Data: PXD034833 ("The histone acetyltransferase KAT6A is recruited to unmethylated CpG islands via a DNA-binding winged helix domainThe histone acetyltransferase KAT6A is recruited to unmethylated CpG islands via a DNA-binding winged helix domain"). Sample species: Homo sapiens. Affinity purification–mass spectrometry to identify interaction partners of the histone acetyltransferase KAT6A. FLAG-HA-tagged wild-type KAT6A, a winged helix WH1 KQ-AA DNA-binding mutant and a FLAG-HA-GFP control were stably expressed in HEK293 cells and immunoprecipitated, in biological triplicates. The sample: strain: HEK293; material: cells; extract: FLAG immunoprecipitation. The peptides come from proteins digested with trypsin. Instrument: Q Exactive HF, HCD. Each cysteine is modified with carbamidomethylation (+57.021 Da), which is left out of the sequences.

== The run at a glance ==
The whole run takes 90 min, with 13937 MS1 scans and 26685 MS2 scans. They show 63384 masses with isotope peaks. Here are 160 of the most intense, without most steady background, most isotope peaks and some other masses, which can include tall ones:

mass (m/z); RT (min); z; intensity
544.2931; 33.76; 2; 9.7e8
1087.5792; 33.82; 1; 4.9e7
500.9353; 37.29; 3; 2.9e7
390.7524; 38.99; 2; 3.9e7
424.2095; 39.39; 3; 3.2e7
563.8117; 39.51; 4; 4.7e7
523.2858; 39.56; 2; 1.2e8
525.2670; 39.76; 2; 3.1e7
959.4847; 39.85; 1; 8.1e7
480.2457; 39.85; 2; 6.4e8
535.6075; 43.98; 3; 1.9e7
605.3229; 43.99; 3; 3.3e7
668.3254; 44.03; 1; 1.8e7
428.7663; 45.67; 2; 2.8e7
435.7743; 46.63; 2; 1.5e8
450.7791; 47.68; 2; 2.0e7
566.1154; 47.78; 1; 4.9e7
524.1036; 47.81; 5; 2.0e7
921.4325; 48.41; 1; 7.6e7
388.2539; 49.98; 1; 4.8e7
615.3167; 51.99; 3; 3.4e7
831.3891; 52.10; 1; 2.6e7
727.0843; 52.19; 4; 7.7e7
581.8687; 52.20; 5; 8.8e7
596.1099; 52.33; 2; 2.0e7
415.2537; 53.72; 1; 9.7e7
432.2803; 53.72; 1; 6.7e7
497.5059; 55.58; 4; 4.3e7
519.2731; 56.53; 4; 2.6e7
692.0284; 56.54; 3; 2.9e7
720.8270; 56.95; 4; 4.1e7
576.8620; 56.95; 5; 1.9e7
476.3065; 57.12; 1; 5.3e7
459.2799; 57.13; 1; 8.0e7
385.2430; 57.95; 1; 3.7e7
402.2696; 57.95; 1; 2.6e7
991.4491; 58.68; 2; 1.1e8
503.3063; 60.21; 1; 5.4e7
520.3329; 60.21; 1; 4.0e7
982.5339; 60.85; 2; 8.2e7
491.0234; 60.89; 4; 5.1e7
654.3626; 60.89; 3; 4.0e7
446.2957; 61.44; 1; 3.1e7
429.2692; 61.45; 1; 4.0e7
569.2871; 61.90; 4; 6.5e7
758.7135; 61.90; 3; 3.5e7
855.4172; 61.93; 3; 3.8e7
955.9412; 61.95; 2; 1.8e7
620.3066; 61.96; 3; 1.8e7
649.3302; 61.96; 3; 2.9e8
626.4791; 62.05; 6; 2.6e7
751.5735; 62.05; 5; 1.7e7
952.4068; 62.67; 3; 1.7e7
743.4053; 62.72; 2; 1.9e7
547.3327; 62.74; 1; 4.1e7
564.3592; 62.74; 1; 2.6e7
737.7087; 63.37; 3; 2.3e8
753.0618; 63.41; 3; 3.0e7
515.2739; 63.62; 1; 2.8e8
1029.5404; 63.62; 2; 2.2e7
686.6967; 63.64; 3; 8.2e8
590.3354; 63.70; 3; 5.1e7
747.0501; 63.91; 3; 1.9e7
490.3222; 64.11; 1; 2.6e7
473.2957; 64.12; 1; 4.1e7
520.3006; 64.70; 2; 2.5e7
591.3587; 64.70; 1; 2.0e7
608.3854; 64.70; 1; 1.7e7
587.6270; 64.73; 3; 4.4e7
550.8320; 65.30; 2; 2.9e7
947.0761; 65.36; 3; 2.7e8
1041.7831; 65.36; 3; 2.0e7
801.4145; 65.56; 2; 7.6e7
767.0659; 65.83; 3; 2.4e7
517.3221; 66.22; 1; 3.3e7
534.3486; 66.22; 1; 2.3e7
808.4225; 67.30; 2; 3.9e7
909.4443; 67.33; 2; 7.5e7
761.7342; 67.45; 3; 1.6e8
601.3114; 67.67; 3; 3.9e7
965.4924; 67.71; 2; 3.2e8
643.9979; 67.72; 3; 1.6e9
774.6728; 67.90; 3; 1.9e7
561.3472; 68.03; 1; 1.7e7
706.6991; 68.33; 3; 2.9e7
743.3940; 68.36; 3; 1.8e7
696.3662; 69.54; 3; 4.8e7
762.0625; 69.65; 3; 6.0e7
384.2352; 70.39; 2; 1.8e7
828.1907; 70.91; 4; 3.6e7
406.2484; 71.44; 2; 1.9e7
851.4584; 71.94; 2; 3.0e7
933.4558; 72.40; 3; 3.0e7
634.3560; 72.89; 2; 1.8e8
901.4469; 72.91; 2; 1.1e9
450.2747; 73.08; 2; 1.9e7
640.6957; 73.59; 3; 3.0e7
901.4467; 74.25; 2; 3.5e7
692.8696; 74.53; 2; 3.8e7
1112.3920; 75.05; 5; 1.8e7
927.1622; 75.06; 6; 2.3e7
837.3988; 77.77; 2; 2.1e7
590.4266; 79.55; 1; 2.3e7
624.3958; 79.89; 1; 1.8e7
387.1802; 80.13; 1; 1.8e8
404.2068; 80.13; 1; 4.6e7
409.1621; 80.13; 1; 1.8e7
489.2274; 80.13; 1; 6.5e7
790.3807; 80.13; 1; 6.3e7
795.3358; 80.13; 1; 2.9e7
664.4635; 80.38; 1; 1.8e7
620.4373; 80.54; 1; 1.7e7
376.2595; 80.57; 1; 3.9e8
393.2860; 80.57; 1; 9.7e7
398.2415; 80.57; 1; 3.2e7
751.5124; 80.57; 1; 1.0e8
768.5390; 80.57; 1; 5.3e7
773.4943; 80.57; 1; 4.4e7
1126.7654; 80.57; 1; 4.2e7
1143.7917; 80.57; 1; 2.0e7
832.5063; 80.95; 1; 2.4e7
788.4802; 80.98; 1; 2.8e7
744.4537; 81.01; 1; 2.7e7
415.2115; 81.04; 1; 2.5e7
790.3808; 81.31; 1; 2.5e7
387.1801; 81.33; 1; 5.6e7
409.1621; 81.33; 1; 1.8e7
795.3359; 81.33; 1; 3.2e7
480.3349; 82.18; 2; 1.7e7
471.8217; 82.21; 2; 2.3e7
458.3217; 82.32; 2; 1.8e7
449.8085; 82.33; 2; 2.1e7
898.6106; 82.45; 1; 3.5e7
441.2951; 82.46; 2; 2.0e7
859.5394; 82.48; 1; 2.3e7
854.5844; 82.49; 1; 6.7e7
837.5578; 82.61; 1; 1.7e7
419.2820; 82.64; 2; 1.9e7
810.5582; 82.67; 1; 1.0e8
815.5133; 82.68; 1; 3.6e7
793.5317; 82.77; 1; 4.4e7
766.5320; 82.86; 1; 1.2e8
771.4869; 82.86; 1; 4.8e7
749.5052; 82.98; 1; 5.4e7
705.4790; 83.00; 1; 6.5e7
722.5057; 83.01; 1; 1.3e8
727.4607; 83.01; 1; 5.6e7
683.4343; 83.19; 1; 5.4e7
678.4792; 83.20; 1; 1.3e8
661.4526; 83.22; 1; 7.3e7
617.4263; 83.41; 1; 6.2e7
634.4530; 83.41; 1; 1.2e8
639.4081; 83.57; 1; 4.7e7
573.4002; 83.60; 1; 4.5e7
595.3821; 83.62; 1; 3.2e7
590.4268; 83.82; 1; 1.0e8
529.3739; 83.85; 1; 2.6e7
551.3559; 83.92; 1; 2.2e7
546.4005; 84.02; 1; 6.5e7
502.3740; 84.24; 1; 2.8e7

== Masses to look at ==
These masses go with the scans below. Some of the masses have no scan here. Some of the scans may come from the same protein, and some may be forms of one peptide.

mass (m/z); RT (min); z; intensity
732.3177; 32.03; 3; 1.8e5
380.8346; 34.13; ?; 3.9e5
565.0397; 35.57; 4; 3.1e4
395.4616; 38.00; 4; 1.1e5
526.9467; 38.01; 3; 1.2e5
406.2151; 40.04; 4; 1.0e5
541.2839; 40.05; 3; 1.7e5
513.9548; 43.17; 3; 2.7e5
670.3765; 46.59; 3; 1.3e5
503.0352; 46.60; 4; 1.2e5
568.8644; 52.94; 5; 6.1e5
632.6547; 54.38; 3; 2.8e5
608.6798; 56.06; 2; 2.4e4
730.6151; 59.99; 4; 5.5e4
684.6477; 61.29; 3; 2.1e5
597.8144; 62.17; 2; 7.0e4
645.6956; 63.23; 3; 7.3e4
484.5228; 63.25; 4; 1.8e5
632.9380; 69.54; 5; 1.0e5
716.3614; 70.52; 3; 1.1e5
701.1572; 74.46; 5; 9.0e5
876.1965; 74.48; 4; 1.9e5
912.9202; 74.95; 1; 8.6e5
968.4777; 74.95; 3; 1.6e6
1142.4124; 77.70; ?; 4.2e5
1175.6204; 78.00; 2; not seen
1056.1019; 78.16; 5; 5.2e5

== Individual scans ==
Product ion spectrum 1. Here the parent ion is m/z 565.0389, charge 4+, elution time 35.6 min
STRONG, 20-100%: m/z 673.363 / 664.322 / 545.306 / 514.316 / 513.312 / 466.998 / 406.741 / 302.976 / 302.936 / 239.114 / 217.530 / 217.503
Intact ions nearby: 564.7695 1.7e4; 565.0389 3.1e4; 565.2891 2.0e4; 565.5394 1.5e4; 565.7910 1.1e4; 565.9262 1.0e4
Candidate peptides:
* THYDAKKQQNQELQEQLR	60%
Fragment matches: b2 (239.114), y4 (545.306), y5 (673.363)

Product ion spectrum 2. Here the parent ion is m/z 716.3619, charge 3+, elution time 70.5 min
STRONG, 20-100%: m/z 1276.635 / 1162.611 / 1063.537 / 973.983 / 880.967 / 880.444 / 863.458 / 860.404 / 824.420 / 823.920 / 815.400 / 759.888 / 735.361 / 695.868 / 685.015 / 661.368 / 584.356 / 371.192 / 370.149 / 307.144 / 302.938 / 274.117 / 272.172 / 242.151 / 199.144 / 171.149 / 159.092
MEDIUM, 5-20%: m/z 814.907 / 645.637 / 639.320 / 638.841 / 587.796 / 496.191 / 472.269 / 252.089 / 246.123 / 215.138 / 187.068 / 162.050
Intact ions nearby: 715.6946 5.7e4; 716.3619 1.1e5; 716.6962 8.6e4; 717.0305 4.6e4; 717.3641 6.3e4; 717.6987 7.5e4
Candidate peptides:
* GGSWIQEINVAEKNWYPR	99%
Fragment matches: Imm-W (159.092), internal IQ (242.151), internal SW-CO (246.123), y2 (272.172), internal SW (274.117), b4-H2O (370.149), internal IQE (371.192), y5 (735.361), y12++ (759.888), y13-H2O++ (814.907), y13-NH3++ (815.400), y13++ (823.920), y13++ isotope (824.420), y6 (863.458), y14++ (880.444), y8 (1063.537), y9 (1162.611), y10 (1276.635)

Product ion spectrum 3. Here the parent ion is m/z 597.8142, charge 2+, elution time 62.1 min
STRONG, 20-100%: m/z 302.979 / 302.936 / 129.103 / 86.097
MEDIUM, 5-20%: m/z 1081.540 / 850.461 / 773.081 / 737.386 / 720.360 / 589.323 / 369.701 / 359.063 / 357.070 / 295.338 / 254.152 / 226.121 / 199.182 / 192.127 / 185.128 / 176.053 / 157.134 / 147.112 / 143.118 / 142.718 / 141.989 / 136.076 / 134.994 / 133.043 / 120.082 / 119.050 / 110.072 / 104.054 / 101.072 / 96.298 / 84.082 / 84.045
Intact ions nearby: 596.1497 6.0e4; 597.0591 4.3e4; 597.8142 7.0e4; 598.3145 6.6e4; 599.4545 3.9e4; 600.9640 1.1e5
Candidate peptides:
* IACLDFSLQK	80%
Fragment matches: Imm-Q-NH3 (84.045), Imm-K-NH3 (84.082), Imm-L/I (86.097), Imm-Q (101.072), Imm-F (120.082), y1-H2O (129.103), Imm-C(cam) (133.043), y1 (147.112), a2 (157.134), b2 (185.128), y6-NH3 (720.360), y6 (737.386), y7 (850.461), y9 (1081.540)

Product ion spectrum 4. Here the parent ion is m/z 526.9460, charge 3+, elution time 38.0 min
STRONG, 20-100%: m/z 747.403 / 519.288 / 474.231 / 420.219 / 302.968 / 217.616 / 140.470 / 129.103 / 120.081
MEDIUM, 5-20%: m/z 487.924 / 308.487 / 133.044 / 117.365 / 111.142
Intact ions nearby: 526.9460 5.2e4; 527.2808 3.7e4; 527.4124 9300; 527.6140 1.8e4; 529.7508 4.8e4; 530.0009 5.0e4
Candidate peptides:
* KQKEGNFDIVSGTR	90%
Fragment matches: b2-H2O++ (120.081), y4 (420.219), b8++ (474.231), y5 (519.288), y7 (747.403)

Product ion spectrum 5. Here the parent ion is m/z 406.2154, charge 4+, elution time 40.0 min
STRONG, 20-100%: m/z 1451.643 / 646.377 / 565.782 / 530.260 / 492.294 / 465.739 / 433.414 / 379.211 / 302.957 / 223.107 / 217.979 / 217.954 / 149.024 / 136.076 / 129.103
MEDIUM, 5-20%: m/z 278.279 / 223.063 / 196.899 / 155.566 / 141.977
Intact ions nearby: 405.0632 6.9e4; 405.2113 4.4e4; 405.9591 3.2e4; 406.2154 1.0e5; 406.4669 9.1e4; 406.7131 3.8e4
Candidate peptides:
* AHGLLAEENRGLGER	90%
Fragment matches: b4 (379.211), y8++ (465.739), b5 (492.294), y9++ (530.260), y10++ (565.782)

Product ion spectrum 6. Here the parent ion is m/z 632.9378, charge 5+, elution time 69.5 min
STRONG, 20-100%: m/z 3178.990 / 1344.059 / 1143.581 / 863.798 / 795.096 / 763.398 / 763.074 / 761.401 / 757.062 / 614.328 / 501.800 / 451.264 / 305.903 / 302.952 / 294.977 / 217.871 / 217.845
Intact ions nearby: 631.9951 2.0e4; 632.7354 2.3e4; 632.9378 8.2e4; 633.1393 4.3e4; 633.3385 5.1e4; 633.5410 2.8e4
Candidate peptides:
* DVEVKPADRHNLLRPETVESLFYLYR as its M+1 isotope	60%
Fragment matches: y3 (451.264), y4 (614.328), y5 (761.401), y21+++ (863.798), b20++ (1143.581)

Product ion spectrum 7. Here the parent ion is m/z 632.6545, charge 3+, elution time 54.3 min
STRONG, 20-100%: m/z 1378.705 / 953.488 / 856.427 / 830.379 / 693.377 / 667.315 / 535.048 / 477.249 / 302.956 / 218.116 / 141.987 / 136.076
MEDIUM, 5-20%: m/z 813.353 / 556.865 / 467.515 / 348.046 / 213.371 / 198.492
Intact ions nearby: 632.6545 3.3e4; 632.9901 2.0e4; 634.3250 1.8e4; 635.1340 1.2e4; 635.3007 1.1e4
Candidate peptides:
* QGSHSVAYLPYTASSLSK	90%
Fragment matches: Imm-Y (136.076), y9++ (477.249), b7 (667.315), y7 (693.377), b8-NH3 (813.353), b8 (830.379), y9 (953.488)

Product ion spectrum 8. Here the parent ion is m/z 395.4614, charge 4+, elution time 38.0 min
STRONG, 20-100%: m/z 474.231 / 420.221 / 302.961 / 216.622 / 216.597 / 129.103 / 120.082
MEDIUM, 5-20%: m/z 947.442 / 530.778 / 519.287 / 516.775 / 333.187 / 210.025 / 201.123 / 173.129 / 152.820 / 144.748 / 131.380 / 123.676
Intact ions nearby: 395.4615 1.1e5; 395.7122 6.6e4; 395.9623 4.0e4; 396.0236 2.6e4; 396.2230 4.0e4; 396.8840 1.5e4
Same neutral mass as scan 4, in a different charge state and at about the same time. Recurring here: that scan's b8++, y4 and y5.
Candidate peptides:
* KQKEGNFDIVSGTR	90%
Fragment matches: Imm-F (120.082), y3 (333.187), y4 (420.221), b8++ (474.231), y5 (519.287), b9++ (530.778), b8 (947.442)

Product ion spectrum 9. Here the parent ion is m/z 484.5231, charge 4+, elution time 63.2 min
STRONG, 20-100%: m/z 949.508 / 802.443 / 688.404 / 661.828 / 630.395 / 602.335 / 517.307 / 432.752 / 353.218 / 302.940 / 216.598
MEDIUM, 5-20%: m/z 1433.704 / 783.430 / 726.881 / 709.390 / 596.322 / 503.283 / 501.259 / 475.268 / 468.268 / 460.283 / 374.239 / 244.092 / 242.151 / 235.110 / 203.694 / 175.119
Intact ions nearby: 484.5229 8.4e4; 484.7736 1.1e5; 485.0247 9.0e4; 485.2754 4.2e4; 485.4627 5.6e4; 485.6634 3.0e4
Candidate peptides:
* IQKLLQDFFNGKELNK	99%
Fragment matches: b2 (242.151), b3-NH3 (353.218), y3 (374.239), y8++ (475.268), y4 (503.283), y11-NH3++ (661.828), y6 (688.404), y12++ (726.881), y13++ (783.430), y7 (802.443), y8 (949.508)

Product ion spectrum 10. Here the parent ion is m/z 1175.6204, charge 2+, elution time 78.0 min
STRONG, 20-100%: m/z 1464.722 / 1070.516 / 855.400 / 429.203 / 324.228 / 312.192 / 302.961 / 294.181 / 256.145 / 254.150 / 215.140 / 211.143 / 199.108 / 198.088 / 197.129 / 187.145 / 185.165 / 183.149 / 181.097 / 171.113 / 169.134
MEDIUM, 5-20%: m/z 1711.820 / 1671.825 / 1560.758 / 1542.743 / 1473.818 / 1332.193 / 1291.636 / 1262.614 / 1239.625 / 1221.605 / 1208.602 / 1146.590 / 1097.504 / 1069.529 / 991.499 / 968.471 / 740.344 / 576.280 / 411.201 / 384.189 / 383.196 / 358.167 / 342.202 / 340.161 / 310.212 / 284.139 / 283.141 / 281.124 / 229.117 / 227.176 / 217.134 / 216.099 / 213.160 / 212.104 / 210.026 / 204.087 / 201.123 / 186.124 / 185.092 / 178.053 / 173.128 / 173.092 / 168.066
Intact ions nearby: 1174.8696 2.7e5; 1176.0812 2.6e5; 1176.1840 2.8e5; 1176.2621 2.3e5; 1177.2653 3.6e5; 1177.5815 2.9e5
Candidate peptides: no peptide assigned

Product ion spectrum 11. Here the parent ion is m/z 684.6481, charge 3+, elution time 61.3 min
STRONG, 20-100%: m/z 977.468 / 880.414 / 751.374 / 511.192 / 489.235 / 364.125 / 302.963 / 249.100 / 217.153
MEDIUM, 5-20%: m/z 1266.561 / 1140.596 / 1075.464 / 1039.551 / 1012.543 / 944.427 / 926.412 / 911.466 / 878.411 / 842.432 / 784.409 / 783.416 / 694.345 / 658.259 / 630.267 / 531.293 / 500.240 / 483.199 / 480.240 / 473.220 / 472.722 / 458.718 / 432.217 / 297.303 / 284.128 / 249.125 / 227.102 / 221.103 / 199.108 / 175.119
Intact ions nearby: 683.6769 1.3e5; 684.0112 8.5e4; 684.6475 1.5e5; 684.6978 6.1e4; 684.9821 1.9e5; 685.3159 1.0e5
Candidate peptides:
* (-17.03)-QHDFFKSAMPEGYVQER	99%
Fragment matches: y1 (175.119), internal PE-CO (199.108), a2 (221.103), internal PE (227.102), b2 (249.100), b3 (364.125), y3 (432.217), b8++ (472.722), y8-H2O++ (480.240), a4 (483.199), y8++ (489.235), b4 (511.192), y4 (531.293), a5 (630.267), b5 (658.259), y5 (694.345), y6 (751.374), y7 (880.414), b8-H2O (926.412), b8 (944.427), y8 (977.468), b9 (1075.464), y11 (1266.561)

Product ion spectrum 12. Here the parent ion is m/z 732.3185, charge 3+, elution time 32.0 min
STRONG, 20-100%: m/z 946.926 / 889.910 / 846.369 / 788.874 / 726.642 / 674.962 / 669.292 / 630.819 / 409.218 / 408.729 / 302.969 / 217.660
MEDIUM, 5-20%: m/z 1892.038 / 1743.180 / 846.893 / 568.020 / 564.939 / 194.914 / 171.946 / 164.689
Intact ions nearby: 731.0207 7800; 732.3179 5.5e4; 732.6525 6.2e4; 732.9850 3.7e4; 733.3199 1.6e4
Candidate peptides:
* (+42.01)-MENSDSNDKGSGDQSAAQRR	90%
Fragment matches: y7++ (408.729), y12++ (630.819), precursor-NH3+++ (726.642), y15++ (788.874), y17++ (889.910), y18++ (946.926)

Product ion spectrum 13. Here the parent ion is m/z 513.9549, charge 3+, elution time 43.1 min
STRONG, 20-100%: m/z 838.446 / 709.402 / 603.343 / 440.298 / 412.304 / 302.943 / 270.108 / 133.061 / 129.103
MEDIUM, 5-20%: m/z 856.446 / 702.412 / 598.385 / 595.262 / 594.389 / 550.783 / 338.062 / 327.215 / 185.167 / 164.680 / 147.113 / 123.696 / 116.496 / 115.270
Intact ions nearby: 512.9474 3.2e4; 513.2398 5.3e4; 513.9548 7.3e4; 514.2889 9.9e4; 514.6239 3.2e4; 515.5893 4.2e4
Candidate peptides:
* RLGLPGDEVDNKVK	90%
Fragment matches: y1-H2O (129.103), y1 (147.113), internal PGD (270.108), b3 (327.215), a4 (412.304), b4 (440.298), y10++ (550.783), y5 (603.343), y6 (702.412), b7 (709.402), b8 (838.446)

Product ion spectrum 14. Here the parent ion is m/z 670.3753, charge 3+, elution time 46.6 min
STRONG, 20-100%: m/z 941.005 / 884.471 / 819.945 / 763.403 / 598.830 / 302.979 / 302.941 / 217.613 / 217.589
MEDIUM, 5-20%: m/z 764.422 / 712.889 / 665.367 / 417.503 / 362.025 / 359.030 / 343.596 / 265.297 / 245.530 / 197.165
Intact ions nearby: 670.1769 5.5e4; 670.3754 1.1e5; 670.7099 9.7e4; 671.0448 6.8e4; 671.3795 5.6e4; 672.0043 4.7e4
Candidate peptides:
* KIEITVEPSQRPGTAINR	90%
Fragment matches: y11++ (598.830), y13++ (712.889), y14++ (763.403), y15++ (819.945), y16++ (884.471), y17++ (941.005)

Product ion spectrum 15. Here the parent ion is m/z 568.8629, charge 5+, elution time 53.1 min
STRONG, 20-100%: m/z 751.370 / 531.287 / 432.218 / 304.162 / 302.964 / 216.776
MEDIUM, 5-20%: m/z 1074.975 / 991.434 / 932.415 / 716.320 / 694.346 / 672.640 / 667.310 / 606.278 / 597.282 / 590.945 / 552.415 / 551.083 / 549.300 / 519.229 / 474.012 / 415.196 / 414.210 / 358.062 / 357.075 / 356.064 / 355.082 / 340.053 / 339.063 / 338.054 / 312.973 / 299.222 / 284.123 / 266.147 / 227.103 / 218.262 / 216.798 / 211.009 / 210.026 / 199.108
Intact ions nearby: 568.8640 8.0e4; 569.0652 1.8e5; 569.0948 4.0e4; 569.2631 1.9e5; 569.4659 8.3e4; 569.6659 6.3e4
Against scan 11, this peptide measures about 788.36 Da heavier. Recurring here: that scan's y3, y4, y5 and y6.
Candidate peptides:
* YPDHMKQHDFFKSAMPEGYVQER	90%
Fragment matches: internal PE-CO (199.108), internal PE (227.103), y4++ (266.147), internal PEG (284.123), y2 (304.162), y3-H2O (414.210), y3-NH3 (415.196), y3 (432.218), b8++ (519.229), y4 (531.287), y5 (694.346), b18+++ (716.320), y6 (751.370), b15++ (932.415)

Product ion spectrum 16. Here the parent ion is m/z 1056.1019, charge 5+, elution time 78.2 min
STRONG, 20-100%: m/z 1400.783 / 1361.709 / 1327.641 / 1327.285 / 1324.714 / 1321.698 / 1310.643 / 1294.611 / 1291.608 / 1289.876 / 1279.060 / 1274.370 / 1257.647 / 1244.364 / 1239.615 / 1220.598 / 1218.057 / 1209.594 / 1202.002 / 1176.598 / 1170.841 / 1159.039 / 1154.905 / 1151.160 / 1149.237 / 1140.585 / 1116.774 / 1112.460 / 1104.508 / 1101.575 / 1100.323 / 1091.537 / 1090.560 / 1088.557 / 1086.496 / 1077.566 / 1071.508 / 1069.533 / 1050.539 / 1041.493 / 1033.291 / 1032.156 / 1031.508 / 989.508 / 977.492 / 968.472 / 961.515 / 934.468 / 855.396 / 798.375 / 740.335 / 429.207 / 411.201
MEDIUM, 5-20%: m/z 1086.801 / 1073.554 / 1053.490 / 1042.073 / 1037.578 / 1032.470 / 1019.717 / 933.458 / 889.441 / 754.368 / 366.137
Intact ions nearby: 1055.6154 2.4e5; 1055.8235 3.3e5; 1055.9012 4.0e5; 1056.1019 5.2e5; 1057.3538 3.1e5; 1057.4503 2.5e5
Candidate peptides: none found

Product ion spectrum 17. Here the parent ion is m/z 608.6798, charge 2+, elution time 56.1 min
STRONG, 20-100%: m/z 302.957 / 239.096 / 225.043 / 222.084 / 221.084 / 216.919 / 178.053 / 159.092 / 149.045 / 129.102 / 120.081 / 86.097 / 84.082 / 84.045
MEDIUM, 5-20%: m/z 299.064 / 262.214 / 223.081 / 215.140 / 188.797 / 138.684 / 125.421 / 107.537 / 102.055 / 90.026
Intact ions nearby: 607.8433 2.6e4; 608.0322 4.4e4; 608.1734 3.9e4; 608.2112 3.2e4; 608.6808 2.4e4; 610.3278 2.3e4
Candidate peptides: no confident match

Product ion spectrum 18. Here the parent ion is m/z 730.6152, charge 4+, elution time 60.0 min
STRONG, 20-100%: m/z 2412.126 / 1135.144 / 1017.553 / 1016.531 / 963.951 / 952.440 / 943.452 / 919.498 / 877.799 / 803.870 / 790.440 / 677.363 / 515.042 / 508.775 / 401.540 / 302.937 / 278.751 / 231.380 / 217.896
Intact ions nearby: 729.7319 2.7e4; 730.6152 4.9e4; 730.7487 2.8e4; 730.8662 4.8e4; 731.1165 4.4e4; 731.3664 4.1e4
Candidate peptides:
* ALQSHSSPEGKEEPEPLSPELEYIPR	60%
Fragment matches: y8++ (508.775), y5 (677.363), y6 (790.440), b15++ (803.870), y7 (919.498), b18-H2O++ (943.452), b18++ (952.440), y8 (1016.531)

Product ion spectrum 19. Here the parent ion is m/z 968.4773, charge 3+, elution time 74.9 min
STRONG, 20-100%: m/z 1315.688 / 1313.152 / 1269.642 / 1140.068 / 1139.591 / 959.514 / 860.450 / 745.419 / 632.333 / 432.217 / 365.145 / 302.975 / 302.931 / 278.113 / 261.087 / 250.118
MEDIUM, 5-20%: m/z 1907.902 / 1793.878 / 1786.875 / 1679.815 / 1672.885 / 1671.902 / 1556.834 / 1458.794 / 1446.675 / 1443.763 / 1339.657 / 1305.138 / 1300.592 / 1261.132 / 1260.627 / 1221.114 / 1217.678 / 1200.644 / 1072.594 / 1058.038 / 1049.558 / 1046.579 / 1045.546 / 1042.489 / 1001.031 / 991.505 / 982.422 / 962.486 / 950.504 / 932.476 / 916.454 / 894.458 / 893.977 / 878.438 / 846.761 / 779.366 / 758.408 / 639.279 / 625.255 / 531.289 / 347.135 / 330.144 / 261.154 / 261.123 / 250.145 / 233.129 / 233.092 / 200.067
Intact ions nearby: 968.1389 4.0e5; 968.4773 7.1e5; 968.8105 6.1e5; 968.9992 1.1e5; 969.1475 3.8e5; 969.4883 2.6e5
Candidate peptides: no reliable match

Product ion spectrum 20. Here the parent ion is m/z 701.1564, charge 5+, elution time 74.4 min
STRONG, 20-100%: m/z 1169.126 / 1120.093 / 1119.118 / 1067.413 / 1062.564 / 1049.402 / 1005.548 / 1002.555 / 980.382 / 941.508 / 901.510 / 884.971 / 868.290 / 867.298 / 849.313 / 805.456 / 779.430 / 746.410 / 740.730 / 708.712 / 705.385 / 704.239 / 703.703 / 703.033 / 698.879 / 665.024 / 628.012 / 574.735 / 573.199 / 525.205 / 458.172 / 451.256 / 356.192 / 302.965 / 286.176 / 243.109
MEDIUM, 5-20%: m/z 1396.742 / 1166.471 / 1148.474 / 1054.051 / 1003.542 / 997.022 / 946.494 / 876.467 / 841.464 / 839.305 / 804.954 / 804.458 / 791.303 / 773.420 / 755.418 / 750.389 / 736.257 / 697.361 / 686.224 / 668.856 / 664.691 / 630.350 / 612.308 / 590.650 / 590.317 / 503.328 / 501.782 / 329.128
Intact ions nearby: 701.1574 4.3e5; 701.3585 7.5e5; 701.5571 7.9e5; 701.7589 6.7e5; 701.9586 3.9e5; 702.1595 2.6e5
Candidate peptides:
* MPCAEDYLSVVLNQLCVLHEKTPVSDRVTK	98%
Fragment matches: internal NQ (243.109), internal SVV (286.176), internal PCA (329.128), internal LNQ (356.192), y8++ (451.256), internal PCAE (458.172), y9++ (501.782), y4 (503.328), internal PCAED (573.199), y15+++ (590.317), y15+++ isotope (590.650), y16+++ (628.012), y11++ (630.350), b6-H2O (686.224), y12++ (698.879), b6 (704.239), y6 (705.385), y18+++ (708.712), internal PCAEDY (736.257), y19+++ (746.410), y13++ (755.418), y20+++ (779.430), y7 (804.458), y14++ (804.954), y14++ isotope (805.456), a7 (839.305), y22+++ (841.464), b7 (867.298), y15-NH3++ (876.467), y15++ (884.971), y8 (901.510), y16++ (941.508), b8 (980.382), y17-NH3++ (997.022), y9 (1002.555), y17++ (1005.548), b9-H2O (1049.402), y18-NH3++ (1054.051), y18++ (1062.564), b9 (1067.413), y19++ (1119.118), b10-H2O (1148.474), b10 (1166.471), y12 (1396.742)

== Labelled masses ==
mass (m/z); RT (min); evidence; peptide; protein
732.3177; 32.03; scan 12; (+42.01)-MENSDSNDKGSGDQSAAQRR; RLIM
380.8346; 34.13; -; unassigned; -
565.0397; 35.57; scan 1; THYDAKKQQNQELQEQLR (uncertain); NUMA1, if the peptide is right
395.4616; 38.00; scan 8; KQKEGNFDIVSGTR; DPM1
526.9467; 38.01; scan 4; KQKEGNFDIVSGTR; DPM1
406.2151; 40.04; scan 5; AHGLLAEENRGLGER; NUMA1
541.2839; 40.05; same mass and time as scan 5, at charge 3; AHGLLAEENRGLGER; NUMA1
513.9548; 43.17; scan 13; RLGLPGDEVDNKVK; PRKDC
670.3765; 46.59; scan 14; KIEITVEPSQRPGTAINR; TAB3
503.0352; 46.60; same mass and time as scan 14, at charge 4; KIEITVEPSQRPGTAINR; TAB3
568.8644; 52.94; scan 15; YPDHMKQHDFFKSAMPEGYVQER; GFP
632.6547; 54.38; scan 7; QGSHSVAYLPYTASSLSK; TAB3
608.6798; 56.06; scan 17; unassigned; -
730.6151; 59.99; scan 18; ALQSHSSPEGKEEPEPLSPELEYIPR (uncertain); PNKD (or a close relative), if the peptide is right
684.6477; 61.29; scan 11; (-17.03)-QHDFFKSAMPEGYVQER; GFP
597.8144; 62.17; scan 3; IACLDFSLQK (uncertain); TCP1, if the peptide is right
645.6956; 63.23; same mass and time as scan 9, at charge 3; IQKLLQDFFNGKELNK; HSPA8 (or a close relative)
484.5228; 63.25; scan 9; IQKLLQDFFNGKELNK; HSPA8 (or a close relative)
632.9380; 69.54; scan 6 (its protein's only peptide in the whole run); DVEVKPADRHNLLRPETVESLFYLYR as its M+1 isotope (uncertain); MAN1B1, if the peptide is right (rests on one peptide)
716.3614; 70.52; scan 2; GGSWIQEINVAEKNWYPR; PRKDC
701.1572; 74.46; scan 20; MPCAEDYLSVVLNQLCVLHEKTPVSDRVTK; ALB
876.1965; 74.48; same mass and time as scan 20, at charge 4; MPCAEDYLSVVLNQLCVLHEKTPVSDRVTK; ALB
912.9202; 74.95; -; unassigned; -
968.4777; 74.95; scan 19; unassigned; -
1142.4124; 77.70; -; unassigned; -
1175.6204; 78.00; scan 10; unassigned; -
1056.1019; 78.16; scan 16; unassigned; -

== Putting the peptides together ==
- Scans 2 and 13: 2 peptides of DNA-dependent protein kinase catalytic subunit (PRKDC, P78527). These scans cover residues 2704-2717 and 4024-4041 of its 4128 residues.
- Scans 7 and 14: 2 peptides of TGF-beta-activated kinase 1 and MAP3K7-binding protein 3 (TAB3, Q8N5C8). These scans cover residues 343-360 and 365-382 of its 712 residues.
- Scans 11 and 15: 2 peptides of Green fluorescent protein (GFP, P42212, Aequorea victoria). These scans cover residues 74-96 of its 238 residues.